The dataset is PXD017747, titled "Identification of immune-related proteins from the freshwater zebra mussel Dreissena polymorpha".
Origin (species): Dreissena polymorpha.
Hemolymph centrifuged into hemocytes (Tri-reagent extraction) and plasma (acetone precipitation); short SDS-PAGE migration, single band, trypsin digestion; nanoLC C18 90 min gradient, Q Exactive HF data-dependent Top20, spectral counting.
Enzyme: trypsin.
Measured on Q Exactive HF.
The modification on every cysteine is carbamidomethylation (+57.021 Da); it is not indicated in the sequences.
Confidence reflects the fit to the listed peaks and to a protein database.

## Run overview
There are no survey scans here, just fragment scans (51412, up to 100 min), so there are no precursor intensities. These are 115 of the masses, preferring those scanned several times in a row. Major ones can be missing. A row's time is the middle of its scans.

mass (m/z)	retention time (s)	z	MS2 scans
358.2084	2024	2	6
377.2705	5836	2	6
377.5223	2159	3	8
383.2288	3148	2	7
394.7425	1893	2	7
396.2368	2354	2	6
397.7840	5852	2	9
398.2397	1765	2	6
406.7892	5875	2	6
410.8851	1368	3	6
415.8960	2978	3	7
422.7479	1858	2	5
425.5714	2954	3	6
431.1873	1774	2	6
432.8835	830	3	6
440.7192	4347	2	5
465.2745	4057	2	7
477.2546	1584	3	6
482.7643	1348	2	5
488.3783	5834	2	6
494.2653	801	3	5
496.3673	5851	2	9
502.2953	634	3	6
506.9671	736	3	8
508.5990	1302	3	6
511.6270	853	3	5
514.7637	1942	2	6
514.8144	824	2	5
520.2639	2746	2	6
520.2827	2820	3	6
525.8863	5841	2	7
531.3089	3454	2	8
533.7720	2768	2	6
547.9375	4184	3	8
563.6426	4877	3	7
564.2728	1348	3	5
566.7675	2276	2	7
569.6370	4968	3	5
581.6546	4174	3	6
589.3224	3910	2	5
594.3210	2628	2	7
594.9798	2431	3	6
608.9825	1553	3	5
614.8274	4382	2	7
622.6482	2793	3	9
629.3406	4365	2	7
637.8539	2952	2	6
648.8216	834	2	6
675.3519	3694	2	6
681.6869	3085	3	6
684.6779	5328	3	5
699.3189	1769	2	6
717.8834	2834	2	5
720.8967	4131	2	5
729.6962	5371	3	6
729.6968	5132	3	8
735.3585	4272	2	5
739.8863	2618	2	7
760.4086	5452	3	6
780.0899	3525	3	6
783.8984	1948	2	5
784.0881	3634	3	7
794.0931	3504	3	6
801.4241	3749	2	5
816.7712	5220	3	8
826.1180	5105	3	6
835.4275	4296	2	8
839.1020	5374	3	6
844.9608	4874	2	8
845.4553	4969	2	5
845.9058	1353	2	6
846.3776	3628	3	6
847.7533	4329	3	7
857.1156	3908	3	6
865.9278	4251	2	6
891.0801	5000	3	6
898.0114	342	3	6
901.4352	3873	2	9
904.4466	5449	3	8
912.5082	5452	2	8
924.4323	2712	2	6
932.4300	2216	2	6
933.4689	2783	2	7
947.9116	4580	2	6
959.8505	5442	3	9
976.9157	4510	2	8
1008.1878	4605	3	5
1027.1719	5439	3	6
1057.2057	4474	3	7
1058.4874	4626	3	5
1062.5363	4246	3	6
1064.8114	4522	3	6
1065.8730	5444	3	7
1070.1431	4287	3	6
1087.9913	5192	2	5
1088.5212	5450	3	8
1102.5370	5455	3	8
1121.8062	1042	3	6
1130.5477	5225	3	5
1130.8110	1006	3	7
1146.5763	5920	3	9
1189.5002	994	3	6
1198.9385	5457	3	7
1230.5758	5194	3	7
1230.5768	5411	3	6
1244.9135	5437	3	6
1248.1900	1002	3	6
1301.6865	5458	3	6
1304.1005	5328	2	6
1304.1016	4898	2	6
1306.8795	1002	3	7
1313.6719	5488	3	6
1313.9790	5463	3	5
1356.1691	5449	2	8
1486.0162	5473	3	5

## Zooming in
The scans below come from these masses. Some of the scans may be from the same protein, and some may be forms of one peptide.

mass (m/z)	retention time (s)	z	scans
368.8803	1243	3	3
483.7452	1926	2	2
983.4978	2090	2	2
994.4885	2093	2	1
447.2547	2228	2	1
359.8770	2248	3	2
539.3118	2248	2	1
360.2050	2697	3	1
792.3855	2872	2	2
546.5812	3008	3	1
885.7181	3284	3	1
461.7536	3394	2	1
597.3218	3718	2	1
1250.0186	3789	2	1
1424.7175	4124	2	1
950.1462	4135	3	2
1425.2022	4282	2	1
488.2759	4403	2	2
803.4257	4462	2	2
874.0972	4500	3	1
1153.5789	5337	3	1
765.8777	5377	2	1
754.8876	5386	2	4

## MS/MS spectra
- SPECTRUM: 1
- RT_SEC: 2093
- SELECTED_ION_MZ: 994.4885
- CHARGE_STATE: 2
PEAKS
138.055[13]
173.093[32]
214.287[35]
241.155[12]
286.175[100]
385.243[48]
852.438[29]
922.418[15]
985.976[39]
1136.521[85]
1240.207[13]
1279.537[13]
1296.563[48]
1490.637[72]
Potential peptides: {"TAIVIGHCPEGGQQGSLNK + a sodium ion in place of a proton (+21.982 Da) (site open)": "40%"}
Annotation:
173.093	b2
286.175	b3
385.243	b4
852.438	b8
985.976	parent-NH3++
1136.521	y11
1279.537	y12-NH3
1296.563	y12
1490.637	y14

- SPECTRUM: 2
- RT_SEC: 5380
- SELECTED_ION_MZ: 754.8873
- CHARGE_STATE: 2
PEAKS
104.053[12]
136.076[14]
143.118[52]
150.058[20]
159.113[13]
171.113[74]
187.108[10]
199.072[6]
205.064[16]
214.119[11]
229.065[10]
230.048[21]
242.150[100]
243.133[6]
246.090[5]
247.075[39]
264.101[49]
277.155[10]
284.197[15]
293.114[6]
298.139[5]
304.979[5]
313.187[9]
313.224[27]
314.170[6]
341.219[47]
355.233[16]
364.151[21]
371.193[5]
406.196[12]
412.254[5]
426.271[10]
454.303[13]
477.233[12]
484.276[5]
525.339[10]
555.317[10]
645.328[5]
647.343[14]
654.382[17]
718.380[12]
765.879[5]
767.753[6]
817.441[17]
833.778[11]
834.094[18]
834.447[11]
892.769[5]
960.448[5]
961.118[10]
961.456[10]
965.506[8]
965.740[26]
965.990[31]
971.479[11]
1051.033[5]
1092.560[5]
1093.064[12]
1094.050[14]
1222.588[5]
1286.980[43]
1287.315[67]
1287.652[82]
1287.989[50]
Potential peptides: {"AVAVIAEYLESVNM": "99%"}
Annotation:
104.053	imm. M
136.076	imm. Y
143.118	a2
150.058	y1
171.113	b2
242.150	b3
246.090	y2-H2O
247.075	y2-NH3
264.101	y2
284.197	internal AVI
313.224	a4
314.170	internal IAE
341.219	b4
355.233	internal AVIA
364.151	internal AEY
406.196	internal EYL
454.303	b5
477.233	internal IAEY
525.339	b6
654.382	b7
817.441	b8

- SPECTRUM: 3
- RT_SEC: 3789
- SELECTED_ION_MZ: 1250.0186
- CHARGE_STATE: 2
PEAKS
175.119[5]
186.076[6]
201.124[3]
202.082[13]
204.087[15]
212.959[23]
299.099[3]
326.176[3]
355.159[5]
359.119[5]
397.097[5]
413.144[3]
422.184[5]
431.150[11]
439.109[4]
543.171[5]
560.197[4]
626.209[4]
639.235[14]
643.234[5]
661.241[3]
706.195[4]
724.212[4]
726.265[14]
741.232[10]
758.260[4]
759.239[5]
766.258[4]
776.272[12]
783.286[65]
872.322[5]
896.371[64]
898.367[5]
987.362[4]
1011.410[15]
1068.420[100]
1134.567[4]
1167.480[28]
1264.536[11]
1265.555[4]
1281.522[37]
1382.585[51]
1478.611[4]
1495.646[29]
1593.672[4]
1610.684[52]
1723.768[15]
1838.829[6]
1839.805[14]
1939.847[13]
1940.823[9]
Potential peptides: {"SNNDETDIDLTNVGDIGSGCSCR": "99%"}
Annotation:
175.119	y1
202.082	b2
299.099	b3-NH3
359.119	internal NDE
413.144	b4-H2O
422.184	y3
431.150	b4
543.171	b5-NH3
560.197	b5
639.235	y5
643.234	b6-H2O
661.241	b6
726.265	y6
758.260	b7-H2O
759.239	b7-NH3
766.258	y7-NH3
776.272	b7
783.286	y7
872.322	b8-NH3
896.371	y8
987.362	b9-NH3
1011.410	y9
1068.420	y10
1167.480	y11
1281.522	y12
1382.585	y13
1478.611	y14-NH3
1495.646	y14
1593.672	y15-NH3
1610.684	y15
1723.768	y16
1838.829	y17
1939.847	y18

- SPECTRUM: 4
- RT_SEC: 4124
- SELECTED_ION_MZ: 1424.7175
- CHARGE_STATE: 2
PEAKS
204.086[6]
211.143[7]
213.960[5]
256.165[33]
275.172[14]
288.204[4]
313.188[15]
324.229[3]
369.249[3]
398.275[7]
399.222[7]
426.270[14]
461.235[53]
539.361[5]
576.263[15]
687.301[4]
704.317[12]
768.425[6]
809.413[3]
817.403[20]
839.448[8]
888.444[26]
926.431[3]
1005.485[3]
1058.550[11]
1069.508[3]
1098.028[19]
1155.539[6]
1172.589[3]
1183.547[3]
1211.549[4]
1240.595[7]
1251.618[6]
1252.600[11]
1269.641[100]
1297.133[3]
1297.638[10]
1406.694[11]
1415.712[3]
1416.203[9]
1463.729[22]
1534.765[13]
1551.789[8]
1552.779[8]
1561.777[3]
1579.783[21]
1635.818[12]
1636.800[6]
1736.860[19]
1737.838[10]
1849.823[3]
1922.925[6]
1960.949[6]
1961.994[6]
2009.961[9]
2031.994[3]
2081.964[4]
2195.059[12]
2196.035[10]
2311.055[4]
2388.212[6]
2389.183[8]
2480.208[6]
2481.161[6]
Potential peptides: {"AAIIGLDGGASWTTAGHPNGIALQDGEGAK": "99%"}
Annotation:
256.165	b3
275.172	y3
313.188	internal ALQ
369.249	b4
398.275	a5
399.222	internal IGLD
426.270	b5
461.235	y5
539.361	b6
576.263	y6
687.301	y7-NH3
704.317	y7
768.425	b9
809.413	y17-H2O++
817.403	y8
839.448	b10
888.444	y9
1005.485	y20++
1058.550	y11
1069.508	y22++
1098.028	y23++
1155.539	y24++
1172.589	y12
1240.595	y26++
1251.618	y13-H2O
1252.600	y13-NH3
1269.641	y13
1297.133	y27++
1406.694	y14
1415.712	parent-H2O++
1416.203	parent-NH3++
1463.729	y15
1534.765	y16
1551.789	a17
1552.779	a17 isotope
1561.777	b17-H2O
1579.783	b17
1635.818	y17
1736.860	y18
1922.925	y19
1960.949	b21
2009.961	y20
2031.994	b22
2195.059	y23
2388.212	b25
2480.208	y26

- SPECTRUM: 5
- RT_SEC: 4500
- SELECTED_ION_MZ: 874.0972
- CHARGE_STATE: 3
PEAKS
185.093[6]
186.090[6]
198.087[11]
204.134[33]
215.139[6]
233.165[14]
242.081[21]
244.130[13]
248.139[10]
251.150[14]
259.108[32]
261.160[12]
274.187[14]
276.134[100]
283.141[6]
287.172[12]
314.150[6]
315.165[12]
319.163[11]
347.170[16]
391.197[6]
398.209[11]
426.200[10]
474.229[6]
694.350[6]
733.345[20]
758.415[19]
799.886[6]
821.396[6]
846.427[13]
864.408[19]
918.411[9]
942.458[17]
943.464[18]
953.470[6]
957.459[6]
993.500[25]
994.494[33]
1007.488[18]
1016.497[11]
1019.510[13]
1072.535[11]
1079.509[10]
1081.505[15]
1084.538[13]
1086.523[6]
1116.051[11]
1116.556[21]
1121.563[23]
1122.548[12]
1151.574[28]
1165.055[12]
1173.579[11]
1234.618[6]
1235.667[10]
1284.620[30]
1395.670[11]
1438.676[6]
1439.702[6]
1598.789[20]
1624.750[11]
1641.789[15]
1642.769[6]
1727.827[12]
Potential peptides: not identified

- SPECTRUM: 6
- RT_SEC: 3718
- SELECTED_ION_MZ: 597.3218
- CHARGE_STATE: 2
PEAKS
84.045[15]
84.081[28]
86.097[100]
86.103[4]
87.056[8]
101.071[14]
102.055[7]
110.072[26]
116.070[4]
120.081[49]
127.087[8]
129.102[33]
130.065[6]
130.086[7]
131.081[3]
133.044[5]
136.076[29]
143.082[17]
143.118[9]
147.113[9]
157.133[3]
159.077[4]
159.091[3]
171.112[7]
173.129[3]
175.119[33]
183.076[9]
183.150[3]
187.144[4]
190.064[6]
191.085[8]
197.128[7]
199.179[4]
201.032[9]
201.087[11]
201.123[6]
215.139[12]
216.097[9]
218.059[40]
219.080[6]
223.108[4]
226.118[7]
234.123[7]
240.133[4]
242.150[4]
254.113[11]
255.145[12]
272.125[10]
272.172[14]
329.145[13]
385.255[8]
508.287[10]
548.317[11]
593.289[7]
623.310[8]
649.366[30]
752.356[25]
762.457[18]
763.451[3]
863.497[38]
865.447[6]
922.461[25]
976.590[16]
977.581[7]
Potential peptides: {"GCITLTYLPR": "99%"}
Annotation:
86.097	imm. L/I
133.044	imm. C(cam)
136.076	imm. Y
175.119	y1
187.144	internal IT-CO
190.064	a2
197.128	internal IT-H2O
215.139	internal IT
218.059	b2
255.145	y2-NH3
272.172	y2
385.255	y3
548.317	y4
649.366	y5
762.457	y6
863.497	y7
922.461	b8
976.590	y8

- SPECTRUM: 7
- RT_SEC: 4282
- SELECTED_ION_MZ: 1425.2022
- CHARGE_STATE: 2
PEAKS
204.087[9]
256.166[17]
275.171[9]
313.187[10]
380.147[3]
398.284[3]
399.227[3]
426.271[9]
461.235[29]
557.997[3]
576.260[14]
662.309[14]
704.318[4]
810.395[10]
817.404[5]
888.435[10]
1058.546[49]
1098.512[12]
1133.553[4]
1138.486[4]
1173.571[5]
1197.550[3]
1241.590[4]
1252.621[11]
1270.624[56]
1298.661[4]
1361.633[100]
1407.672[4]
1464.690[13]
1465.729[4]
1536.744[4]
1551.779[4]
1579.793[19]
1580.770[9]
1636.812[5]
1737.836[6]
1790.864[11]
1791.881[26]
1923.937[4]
Relative to scan 4, the neutral mass is about 0.97 Da heavier. Recurring here: that scan's b17, y3, y5, y6, y7, y8, y9 and y11. Moved by the same mass: that scan's y12 to 1173.571, y13 to 1270.624, y14 to 1407.672, y15 to 1464.690, y18 to 1737.836.
Potential peptides: {"AAIIGLDGGASWTTAGHPN(+0.98)GIALQDGEGAK": "98%"}
Annotation:
256.166	b3
275.171	y3
313.187	internal ALQ
426.271	b5
461.235	y5
576.260	y6
704.318	y7
810.395	y17-NH3++
817.404	y8
888.435	y9
1058.546	y11
1098.512	y23++
1173.571	y12
1252.621	y13-H2O
1270.624	y13
1407.672	y14
1464.690	y15
1551.779	a17
1579.793	b17
1737.836	y18
1791.881	b19
1923.937	y19

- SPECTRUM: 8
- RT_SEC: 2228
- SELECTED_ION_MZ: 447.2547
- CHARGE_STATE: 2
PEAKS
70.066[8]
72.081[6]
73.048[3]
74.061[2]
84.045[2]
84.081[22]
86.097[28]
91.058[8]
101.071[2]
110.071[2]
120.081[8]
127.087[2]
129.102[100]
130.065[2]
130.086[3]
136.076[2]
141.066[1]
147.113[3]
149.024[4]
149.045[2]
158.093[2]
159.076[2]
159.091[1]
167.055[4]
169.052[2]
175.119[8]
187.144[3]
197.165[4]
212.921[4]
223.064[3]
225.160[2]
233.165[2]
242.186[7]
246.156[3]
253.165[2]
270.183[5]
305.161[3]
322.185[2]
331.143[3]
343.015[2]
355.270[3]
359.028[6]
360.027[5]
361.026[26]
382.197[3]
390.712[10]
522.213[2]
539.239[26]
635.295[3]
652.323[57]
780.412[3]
Potential peptides: {"LKLGCFR": "98%"}
Annotation:
84.081	imm. K-NH3
86.097	imm. L/I
120.081	imm. F
158.093	y1-NH3
175.119	y1
225.160	b2-NH3
242.186	b2
305.161	y2-NH3
322.185	y2
331.143	internal LGC
355.270	b3
382.197	y6-NH3++
390.712	y6++
522.213	y4-NH3
539.239	y4
635.295	y5-NH3
652.323	y5
780.412	y6

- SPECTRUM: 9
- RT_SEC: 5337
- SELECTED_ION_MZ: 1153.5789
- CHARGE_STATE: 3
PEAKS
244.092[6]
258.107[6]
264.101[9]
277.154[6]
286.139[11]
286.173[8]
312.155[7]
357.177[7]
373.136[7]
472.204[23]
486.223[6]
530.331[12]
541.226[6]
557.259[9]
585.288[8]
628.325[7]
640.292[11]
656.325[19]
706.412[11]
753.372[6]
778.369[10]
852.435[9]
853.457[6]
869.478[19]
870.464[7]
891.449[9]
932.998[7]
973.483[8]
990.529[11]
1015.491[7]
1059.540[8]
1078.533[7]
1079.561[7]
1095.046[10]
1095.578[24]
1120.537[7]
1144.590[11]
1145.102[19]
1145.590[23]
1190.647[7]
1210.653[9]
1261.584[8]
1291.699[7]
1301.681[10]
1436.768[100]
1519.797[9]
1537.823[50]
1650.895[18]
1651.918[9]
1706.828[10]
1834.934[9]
Potential peptides: {"TAIVIGHCPEGGQQGSLNKAVAVIAEYLESVNM picked at isotope +3": "45%", "TAIVIGHCPEGGQQGSLNKAVAVIAEYLESVN(+0.98)M picked at isotope +2": "25%", "TAIVIGHCPEGGQQGSLN(+0.98)KAVAVIAEYLESVNM picked at isotope +2": "10%"}
Annotation under the best match:
264.101	y2
286.173	b3
852.435	b8
1059.540	b21++
1078.533	b10
1095.046	b22++
1144.590	b23++

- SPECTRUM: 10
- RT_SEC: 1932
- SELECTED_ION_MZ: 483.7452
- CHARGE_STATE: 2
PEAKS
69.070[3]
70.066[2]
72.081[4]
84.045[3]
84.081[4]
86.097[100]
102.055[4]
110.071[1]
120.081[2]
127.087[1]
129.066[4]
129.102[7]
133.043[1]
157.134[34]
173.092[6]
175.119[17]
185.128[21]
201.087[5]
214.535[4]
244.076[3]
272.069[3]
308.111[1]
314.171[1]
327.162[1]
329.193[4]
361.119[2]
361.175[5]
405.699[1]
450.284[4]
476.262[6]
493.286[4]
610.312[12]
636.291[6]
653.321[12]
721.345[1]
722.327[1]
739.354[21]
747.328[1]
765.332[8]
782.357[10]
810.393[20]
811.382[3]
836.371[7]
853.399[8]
Potential peptides: {"IAECFK(+43.01)R": "90%"}
Annotation:
84.045	imm. E-H2O
86.097	imm. L/I
102.055	imm. E
120.081	imm. F
133.043	imm. C(cam)
157.134	a2
173.092	internal AE-CO
175.119	y1
185.128	b2
201.087	internal AE
314.171	b3
327.162	y4++
329.193	y2-NH3
361.119	internal AEC
476.262	y3-NH3
493.286	y3
636.291	y4-NH3
653.321	y4
765.332	y5-NH3
782.357	y5
836.371	y6-NH3
853.399	y6

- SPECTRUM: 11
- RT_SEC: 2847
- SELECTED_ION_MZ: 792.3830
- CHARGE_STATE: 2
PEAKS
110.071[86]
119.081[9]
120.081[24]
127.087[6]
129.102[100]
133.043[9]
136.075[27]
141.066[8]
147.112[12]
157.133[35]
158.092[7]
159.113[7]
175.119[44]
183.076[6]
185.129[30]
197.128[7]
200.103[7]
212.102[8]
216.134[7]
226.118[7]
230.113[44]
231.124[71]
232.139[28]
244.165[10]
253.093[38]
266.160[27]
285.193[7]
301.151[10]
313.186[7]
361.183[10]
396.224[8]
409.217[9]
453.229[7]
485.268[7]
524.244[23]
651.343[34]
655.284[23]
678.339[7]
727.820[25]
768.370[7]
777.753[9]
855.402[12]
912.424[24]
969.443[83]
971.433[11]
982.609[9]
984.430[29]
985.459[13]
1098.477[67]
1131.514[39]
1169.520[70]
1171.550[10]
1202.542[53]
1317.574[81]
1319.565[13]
Potential peptides: {"ALTQAEGGSIMYEGR picked at isotope +1": "99%"}
Annotation:
136.075	imm. Y
157.133	a2
158.092	y1-NH3
175.119	y1
185.129	b2
232.139	y2
301.151	internal TQA
361.183	y3
396.224	b4-H2O
485.268	b5
524.244	y4
655.284	y5
768.370	y6
855.402	y7
912.424	y8
969.443	y9
1098.477	y10
1169.520	y11

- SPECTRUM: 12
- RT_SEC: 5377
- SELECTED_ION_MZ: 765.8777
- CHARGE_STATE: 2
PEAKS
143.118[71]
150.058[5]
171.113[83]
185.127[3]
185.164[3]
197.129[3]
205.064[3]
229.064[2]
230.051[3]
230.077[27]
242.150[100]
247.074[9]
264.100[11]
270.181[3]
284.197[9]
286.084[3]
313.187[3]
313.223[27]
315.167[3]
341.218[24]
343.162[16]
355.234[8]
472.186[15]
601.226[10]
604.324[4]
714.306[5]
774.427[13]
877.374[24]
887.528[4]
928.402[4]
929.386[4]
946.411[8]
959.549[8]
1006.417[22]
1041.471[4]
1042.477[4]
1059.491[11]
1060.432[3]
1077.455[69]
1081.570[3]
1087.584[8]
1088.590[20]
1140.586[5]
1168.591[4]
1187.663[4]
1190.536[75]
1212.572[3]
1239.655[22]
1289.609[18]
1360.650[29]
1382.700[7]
Compared with scan 2, this peptide measures about 21.98 Da heavier. Recurring here: that scan's b2, b3, b4, y1 and y2.
Potential peptides: {"AVAVIAEYLESVNM + a sodium ion in place of a proton (+21.982 Da) (site open)": "90%"}
Annotation:
143.118	a2
150.058	y1
171.113	b2
185.127	internal IA
242.150	b3
247.074	y2-NH3
264.100	y2
270.181	internal VAV
284.197	internal AVI
313.223	a4
341.218	b4
355.234	internal AVIA
601.226	y5
714.306	y6
877.374	y7
1006.417	y8
1060.432	y9-NH3
1077.455	y9
1140.586	a11
1168.591	b11
1190.536	y10
1289.609	y11
1360.650	y12

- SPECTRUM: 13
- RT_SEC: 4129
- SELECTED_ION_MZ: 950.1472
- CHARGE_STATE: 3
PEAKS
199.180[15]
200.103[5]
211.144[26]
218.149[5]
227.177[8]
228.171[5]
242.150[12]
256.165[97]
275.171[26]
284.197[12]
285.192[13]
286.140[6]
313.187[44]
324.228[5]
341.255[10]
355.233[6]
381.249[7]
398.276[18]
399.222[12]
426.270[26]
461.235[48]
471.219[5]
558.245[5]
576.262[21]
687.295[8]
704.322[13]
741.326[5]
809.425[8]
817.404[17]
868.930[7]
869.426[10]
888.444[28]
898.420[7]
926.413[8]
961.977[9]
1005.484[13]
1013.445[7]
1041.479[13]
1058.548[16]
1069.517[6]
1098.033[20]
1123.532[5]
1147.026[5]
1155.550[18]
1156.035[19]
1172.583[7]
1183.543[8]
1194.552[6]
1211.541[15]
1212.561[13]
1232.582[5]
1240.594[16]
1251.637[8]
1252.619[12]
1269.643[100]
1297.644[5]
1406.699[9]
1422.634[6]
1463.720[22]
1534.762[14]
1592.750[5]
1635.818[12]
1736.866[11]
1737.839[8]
The same neutral mass as scan 4, in a different charge state and at about the same time. The peaks in common include that scan's y16, y17, y18, y20++, y22++, y23++, y24++ and y26++.
Potential peptides: {"AAIIGLDGGASWTTAGHPNGIALQDGEGAK": "99%"}
Annotation:
199.180	internal II-CO
218.149	y2
227.177	internal II
228.171	a3
242.150	internal LQ
256.165	b3
275.171	y3
284.197	internal IIG
286.140	internal GLD
313.187	internal ALQ
355.233	internal AIIG
398.276	a5
399.222	internal IGLD
426.270	b5
461.235	y5
558.245	y6-H2O
576.262	y6
687.295	y7-NH3
704.322	y7
817.404	y8
868.930	y18++
869.426	y18++ isotope
888.444	y9
961.977	y19++
1005.484	y20++
1058.548	y11
1069.517	y22++
1098.033	y23++
1147.026	y24-NH3++
1155.550	y24++
1172.583	y12
1240.594	y26++
1251.637	y13-H2O
1252.619	y13-NH3
1269.643	y13
1406.699	y14
1463.720	y15
1534.762	y16
1635.818	y17
1736.866	y18

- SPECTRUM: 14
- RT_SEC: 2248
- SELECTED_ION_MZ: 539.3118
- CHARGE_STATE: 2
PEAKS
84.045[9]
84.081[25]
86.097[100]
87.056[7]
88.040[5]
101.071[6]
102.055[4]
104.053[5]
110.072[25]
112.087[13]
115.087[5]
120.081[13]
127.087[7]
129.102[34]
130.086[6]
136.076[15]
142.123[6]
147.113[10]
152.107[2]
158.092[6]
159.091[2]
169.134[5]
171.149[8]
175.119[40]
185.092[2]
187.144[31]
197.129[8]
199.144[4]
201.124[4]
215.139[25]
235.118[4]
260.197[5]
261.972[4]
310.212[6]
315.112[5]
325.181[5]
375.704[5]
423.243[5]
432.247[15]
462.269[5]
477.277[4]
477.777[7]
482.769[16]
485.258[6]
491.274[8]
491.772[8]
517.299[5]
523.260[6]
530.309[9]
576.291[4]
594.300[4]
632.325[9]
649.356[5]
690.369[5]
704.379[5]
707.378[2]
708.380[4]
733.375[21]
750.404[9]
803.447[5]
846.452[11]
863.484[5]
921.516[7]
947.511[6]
Potential peptides: {"LTITFNGRR": "99%"}
Annotation:
86.097	imm. L/I
87.056	imm. N
112.087	imm. R-NH3
120.081	imm. F
158.092	y1-NH3
175.119	y1
187.144	a2
197.129	b2-H2O
215.139	b2
310.212	b3-H2O
325.181	y5++
375.704	y6++
423.243	y7-H2O++
432.247	y7++
482.769	y8++
485.258	y4-NH3
530.309	parent-H2O++
632.325	y5-NH3
649.356	y5
733.375	y6-NH3
750.404	y6
846.452	y7-NH3
863.484	y7
947.511	y8-NH3

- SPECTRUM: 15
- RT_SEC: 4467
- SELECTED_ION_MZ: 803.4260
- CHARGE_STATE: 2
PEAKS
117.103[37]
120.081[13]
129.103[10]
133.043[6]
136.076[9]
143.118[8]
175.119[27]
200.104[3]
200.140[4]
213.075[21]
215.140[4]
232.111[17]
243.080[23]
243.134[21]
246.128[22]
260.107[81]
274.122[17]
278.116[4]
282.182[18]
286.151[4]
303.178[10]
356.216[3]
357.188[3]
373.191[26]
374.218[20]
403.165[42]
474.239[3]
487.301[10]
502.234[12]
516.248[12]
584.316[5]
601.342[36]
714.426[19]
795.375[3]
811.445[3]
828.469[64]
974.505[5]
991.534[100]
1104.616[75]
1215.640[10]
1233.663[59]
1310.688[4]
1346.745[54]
Potential peptides: {"VCLELYNINLAQR": "99%"}
Annotation:
133.043	imm. C(cam)
136.076	imm. Y
175.119	y1
200.104	internal AQ
215.140	internal LE-CO
232.111	a2
243.134	internal LE
246.128	internal CL-CO
260.107	b2
274.122	internal CL
278.116	internal YN
286.151	y2-NH3
303.178	y2
356.216	internal LEL
357.188	y3-NH3
373.191	b3
374.218	y3
403.165	internal CLE
474.239	a4
487.301	y4
502.234	b4
516.248	internal CLEL
584.316	y5-NH3
601.342	y5
714.426	y6
811.445	y7-NH3
828.469	y7
974.505	y8-NH3
991.534	y8
1104.616	y9
1215.640	y10-H2O
1233.663	y10
1346.745	y11

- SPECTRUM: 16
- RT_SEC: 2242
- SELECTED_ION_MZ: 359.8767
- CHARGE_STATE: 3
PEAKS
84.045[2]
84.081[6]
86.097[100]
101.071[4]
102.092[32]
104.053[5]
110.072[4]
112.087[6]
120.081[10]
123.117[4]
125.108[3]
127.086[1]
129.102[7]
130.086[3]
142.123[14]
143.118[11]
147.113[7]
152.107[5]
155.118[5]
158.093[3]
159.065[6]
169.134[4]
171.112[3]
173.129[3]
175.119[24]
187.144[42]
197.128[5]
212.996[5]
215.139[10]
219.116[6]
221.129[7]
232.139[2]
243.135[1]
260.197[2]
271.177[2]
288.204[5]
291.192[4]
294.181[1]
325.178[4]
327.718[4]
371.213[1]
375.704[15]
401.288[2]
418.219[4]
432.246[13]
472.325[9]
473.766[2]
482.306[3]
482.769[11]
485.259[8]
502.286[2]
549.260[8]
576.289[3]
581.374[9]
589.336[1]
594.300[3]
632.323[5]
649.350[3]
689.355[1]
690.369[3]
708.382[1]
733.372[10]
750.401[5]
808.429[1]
The same neutral mass as scan 14, at another charge and at about the same time. Recurring here: that scan's b2, y1, y5, y5++, y6, y6++, y7++ and y8++.
Potential peptides: {"LTITFNGRR": "99%"}
Annotation:
86.097	imm. L/I
112.087	imm. R-NH3
120.081	imm. F
158.093	y1-NH3
175.119	y1
187.144	a2
197.128	b2-H2O
215.139	b2
243.135	y4-NH3++
325.178	y5++
371.213	y3-NH3
375.704	y6++
432.246	y7++
473.766	y8-H2O++
482.769	y8++
485.259	y4-NH3
502.286	y4
632.323	y5-NH3
649.350	y5
733.372	y6-NH3
750.401	y6

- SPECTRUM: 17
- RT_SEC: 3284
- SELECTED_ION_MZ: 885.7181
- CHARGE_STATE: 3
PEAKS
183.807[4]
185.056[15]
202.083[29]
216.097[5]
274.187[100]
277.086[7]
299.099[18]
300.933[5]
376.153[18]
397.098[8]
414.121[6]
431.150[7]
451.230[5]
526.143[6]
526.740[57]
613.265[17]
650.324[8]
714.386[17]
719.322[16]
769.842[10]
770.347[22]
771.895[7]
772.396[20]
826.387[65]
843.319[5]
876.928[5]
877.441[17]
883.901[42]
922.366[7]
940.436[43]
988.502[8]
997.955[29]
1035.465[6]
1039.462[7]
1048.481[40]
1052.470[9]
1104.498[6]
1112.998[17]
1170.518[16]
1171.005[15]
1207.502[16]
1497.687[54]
Compared with scan 3, the neutral mass is about 156.11 Da heavier. Recurring here: that scan's b2 and b4. Shifted by that mass: that scan's y8 to 1052.470 (y9 here).
Potential peptides: {"SNNDETDIDLTNVGDIGSGCSCRR": "90%"}
Annotation:
185.056	b2-NH3
202.083	b2
216.097	internal TN
299.099	b3-NH3
414.121	b4-NH3
431.150	b4
526.740	y9++
719.322	y13++
769.842	y14++
826.387	y15++
883.901	y16++
922.366	y8-NH3
940.436	y17++
997.955	y18++
1039.462	y19-H2O++
1048.481	y19++
1052.470	y9
1104.498	y20-NH3++
1112.998	y20++
1170.518	y21++
1207.502	y11-NH3

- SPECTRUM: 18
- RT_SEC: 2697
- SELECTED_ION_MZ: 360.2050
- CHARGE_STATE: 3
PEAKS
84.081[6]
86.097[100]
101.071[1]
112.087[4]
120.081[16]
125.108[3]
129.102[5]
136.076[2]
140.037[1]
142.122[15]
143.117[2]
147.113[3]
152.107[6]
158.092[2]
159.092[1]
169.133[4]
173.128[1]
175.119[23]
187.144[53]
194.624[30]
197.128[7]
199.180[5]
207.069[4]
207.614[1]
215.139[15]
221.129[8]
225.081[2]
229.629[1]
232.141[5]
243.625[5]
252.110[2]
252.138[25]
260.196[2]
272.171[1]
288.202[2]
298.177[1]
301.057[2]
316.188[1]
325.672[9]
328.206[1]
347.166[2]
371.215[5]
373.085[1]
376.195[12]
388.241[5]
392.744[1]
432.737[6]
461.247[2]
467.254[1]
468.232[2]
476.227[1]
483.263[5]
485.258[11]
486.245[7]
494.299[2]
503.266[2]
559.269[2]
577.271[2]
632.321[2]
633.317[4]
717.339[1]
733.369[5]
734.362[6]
Compared with scan 14, the neutral mass is about 0.98 Da heavier. The peaks in common include scan 14's b2 and y1. Moved by the same mass, divided by the ion's charge: scan 14's y5++ to 325.672, y6++ to 376.195, y7++ to 432.737, y8++ to 483.263.
Potential peptides: {"LTITFN(+0.98)GRR": "99%"}
Annotation:
86.097	imm. L/I
112.087	imm. R-NH3
120.081	imm. F
158.092	y1-NH3
175.119	y1
187.144	a2
194.624	y3++
197.128	b2-H2O
215.139	b2
243.625	y4-NH3++
252.138	y4++
298.177	internal TIT-H2O
316.188	internal TIT
325.672	y5++
371.215	y3-NH3
376.195	y6++
388.241	y3
432.737	y7++
476.227	internal FN(+0.98)GR
483.263	y8++
485.258	y4-H2O
486.245	y4-NH3
503.266	y4
733.369	y6-H2O
734.362	y6-NH3

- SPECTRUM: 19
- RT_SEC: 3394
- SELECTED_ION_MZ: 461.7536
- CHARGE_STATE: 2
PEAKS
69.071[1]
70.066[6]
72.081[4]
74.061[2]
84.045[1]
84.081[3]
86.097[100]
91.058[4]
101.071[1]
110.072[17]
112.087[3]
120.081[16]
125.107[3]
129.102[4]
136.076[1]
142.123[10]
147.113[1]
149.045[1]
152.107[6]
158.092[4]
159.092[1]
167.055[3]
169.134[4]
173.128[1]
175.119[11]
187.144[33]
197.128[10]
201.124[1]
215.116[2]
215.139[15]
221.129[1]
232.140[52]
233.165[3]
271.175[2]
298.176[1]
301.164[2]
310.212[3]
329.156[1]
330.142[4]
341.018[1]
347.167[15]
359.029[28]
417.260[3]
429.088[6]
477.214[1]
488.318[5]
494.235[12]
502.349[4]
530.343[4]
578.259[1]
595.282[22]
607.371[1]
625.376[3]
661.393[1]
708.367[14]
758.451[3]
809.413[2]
Against scan 18, this peptide measures about 156.10 Da lighter. Recurring here: that scan's b2 and y1. Moved by the same mass: scan 18's y3 to 232.140 (y2 here), y4 to 347.167 (y3 here).
Potential peptides: {"LTITFN(+0.98)GR": "99%"}
Annotation:
74.061	imm. T
86.097	imm. L/I
112.087	imm. R-NH3
120.081	imm. F
158.092	y1-NH3
175.119	y1
187.144	a2
197.128	b2-H2O
215.116	y2-NH3
215.139	b2
232.140	y2
310.212	b3-H2O
329.156	y3-H2O
330.142	y3-NH3
347.167	y3
477.214	y4-NH3
494.235	y4
578.259	y5-NH3
595.282	y5
708.367	y6
809.413	y7

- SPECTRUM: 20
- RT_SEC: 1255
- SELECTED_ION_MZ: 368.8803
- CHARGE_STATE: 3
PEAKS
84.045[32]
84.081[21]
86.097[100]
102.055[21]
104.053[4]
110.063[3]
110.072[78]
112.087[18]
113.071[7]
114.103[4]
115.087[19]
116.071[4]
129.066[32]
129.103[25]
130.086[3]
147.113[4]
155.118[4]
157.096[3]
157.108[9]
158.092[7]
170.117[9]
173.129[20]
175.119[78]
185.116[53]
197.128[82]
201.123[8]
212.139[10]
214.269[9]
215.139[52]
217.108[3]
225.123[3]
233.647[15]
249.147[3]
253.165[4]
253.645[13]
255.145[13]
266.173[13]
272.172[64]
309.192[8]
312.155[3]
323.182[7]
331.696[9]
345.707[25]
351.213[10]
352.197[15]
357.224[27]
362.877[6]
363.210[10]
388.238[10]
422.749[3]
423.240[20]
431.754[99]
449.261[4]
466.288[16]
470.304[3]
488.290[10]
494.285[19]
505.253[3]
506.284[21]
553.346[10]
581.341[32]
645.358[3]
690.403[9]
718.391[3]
Potential peptides: {"EISLRHPPR": "99%"}
Annotation:
84.045	imm. E-H2O
86.097	imm. L/I
102.055	a1
110.072	imm. H
112.087	imm. R-NH3
157.108	y1-H2O
158.092	y1-NH3
173.129	internal IS-CO
175.119	y1
185.116	y3++
201.123	internal IS
215.139	a2
225.123	b2-H2O
253.645	y4++
255.145	y2-NH3
272.172	y2
312.155	b3-H2O
323.182	y5-NH3++
331.696	y5++
351.213	y3-H2O
352.197	y3-NH3
357.224	internal SLR
362.877	parent-H2O+++
388.238	y6++
422.749	y7-H2O++
423.240	y7-NH3++
431.754	y7++
494.285	internal SLRH
506.284	y4
581.341	b5-H2O
645.358	y5-NH3

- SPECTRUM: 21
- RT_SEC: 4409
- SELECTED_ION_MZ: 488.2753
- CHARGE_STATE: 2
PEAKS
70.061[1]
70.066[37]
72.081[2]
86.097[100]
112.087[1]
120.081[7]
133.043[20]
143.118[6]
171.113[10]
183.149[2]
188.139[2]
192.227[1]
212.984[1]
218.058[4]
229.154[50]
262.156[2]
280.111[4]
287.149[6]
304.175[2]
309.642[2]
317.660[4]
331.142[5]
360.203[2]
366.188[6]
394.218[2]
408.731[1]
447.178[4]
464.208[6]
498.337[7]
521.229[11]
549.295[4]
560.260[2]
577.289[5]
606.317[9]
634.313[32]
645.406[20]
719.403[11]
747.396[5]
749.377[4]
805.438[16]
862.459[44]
Potential peptides: {"LGCFRIPI": "80%", "IGCFRIPL": "15%"}
Annotation under the best match:
70.066	imm. P
86.097	imm. L/I
112.087	imm. R-NH3
120.081	imm. F
133.043	imm. C(cam)
143.118	a2
171.113	b2
218.058	internal GC
229.154	y2
304.175	internal FR
317.660	b5++
331.142	b3
464.208	internal CFR
498.337	y4
521.229	internal GCFR
577.289	internal CFRI
606.317	a5
634.313	b5
645.406	y5
719.403	a6
747.396	b6
805.438	y6
862.459	y7

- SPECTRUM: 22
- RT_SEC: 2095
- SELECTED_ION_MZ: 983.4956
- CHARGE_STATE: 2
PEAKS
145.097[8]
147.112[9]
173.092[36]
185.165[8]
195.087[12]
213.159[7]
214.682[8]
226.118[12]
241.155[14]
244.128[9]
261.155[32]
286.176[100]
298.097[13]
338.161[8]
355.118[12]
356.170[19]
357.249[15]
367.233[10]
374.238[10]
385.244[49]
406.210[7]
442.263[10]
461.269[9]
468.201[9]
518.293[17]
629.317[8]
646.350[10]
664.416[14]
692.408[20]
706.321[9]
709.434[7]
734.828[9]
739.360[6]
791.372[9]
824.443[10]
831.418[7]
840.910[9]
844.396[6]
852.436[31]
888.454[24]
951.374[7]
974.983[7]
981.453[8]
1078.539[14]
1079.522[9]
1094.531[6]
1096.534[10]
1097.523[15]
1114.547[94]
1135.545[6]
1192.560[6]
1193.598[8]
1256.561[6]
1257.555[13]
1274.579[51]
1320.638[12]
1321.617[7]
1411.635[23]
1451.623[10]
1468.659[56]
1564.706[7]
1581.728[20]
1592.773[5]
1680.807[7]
Potential peptides: {"TAIVIGHCPEGGQQGSLNK": "99%"}
Annotation:
145.097	a2
147.112	y1
173.092	b2
185.165	internal IV-CO
195.087	internal GH
213.159	internal IV
244.128	y2-NH3
261.155	y2
286.176	b3
298.097	internal HC
355.118	internal GHC
357.249	a4
367.233	b4-H2O
374.238	y3
385.244	b4
461.269	y4
468.201	internal IGHC
518.293	y5
629.317	y6-NH3
646.350	y6
664.416	a7
692.408	b7
706.321	y13++
734.828	y14++
791.372	y15++
824.443	a8
831.418	y8
840.910	y16++
852.436	b8
888.454	y9
974.983	parent-NH3++
1078.539	b10
1096.534	y11-H2O
1097.523	y11-NH3
1114.547	y11
1135.545	b11
1192.560	b12
1256.561	y12-H2O
1257.555	y12-NH3
1274.579	y12
1320.638	b13
1411.635	y13
1451.623	y14-NH3
1468.659	y14
1564.706	y15-NH3
1581.728	y15
1680.807	y16

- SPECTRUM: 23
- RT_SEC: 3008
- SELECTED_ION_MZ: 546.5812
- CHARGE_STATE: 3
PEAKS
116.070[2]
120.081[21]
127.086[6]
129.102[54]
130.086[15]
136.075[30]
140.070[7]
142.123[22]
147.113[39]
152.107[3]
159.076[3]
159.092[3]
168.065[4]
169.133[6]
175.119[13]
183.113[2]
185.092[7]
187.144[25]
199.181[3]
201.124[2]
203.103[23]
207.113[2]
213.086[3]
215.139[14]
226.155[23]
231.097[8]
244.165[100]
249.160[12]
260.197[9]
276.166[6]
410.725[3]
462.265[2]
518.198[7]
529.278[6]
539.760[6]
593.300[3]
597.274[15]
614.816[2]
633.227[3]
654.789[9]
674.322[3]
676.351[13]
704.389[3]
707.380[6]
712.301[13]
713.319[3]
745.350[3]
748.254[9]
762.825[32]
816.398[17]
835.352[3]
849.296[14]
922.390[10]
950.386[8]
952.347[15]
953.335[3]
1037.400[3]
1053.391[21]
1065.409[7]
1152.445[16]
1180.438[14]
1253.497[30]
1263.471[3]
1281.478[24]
Potential peptides: {"ITDDDRMDFGPMPK": "99%"}
Annotation:
120.081	imm. F
129.102	y1-H2O
130.086	y1-NH3
147.113	y1
187.144	a2
215.139	b2
226.155	y2-H2O
244.165	y2
518.198	internal DDRM
529.278	y5
539.760	y9++
597.274	y10++
654.789	y11++
676.351	y6
712.301	y12++
762.825	y13++

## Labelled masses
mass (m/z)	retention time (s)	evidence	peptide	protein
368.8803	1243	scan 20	EISLRHPPR	DUF4773 domain-containing protein (A0A9D4DBQ6)
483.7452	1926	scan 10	IAECFK(+43.01)R	Profilin (A0A9D4I3M4)
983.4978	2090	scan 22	TAIVIGHCPEGGQQGSLNK	Profilin (A0A9D4I3M4)
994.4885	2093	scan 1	TAIVIGHCPEGGQQGSLNK plus a sodium ion in place of a proton (+21.982 Da), site not determined (only a guess)	Profilin (A0A9D4I3M4), if the peptide is right
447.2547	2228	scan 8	LKLGCFR	DUF4773 domain-containing protein (A0A9D4DBQ6)
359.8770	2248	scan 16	LTITFNGRR	DUF4773 domain-containing protein (A0A9D4DBQ6)
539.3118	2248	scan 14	LTITFNGRR	DUF4773 domain-containing protein (A0A9D4DBQ6)
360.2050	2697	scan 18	LTITFN(+0.98)GRR	DUF4773 domain-containing protein (A0A9D4DBQ6)
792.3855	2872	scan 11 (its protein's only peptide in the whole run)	ALTQAEGGSIMYEGR picked at isotope +1	BD-FAE-like domain-containing protein (A0A9D4RKI7) (rests on one peptide)
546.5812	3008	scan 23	ITDDDRMDFGPMPK	DUF4773 domain-containing protein (A0A9D4DBQ6)
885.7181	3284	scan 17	SNNDETDIDLTNVGDIGSGCSCRR	DUF4773 domain-containing protein (A0A9D4DBQ6)
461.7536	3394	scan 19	LTITFN(+0.98)GR	DUF4773 domain-containing protein (A0A9D4DBQ6)
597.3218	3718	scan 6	GCITLTYLPR	DUF4773 domain-containing protein (A0A9D4DBQ6)
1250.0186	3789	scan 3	SNNDETDIDLTNVGDIGSGCSCR	DUF4773 domain-containing protein (A0A9D4DBQ6)
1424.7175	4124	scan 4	AAIIGLDGGASWTTAGHPNGIALQDGEGAK	Profilin (A0A9D4I3M4)
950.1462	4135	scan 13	AAIIGLDGGASWTTAGHPNGIALQDGEGAK	Profilin (A0A9D4I3M4)
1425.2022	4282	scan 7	AAIIGLDGGASWTTAGHPN(+0.98)GIALQDGEGAK	Profilin (A0A9D4I3M4)
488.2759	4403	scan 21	LGCFRIPI (I or L uncertain)	DUF4773 domain-containing protein (A0A9D4DBQ6)
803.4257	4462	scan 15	VCLELYNINLAQR	DUF4773 domain-containing protein (A0A9D4DBQ6)
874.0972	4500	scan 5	no label	-
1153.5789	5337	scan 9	TAIVIGHCPEGGQQGSLNKAVAVIAEYLESVNM picked at isotope +3 (uncertain)	Profilin (A0A9D4I3M4)
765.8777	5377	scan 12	AVAVIAEYLESVNM plus a sodium ion in place of a proton (+21.982 Da), site not determined	Profilin (A0A9D4I3M4)
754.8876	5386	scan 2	AVAVIAEYLESVNM	Profilin (A0A9D4I3M4)

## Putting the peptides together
- Scans 2, 4, 7, 9, 10, 12, 13 and 22: 5 peptides of Profilin (DPMN_048050, A0A9D4I3M4). These scans cover residues 21-57 and 103-135 of its 135 residues. Scan 1 may belong here too.
- Scans 3, 6, 8, 14, 15, 16, 17, 18, 19, 20, 21 and 23: 10 peptides of DUF4773 domain-containing protein (DPMN_181113, A0A9D4DBQ6). These scans cover residues 80-103, 129-138, 144-152, 157-165, 179-191, 212-221 and 230-243 of its 311 residues.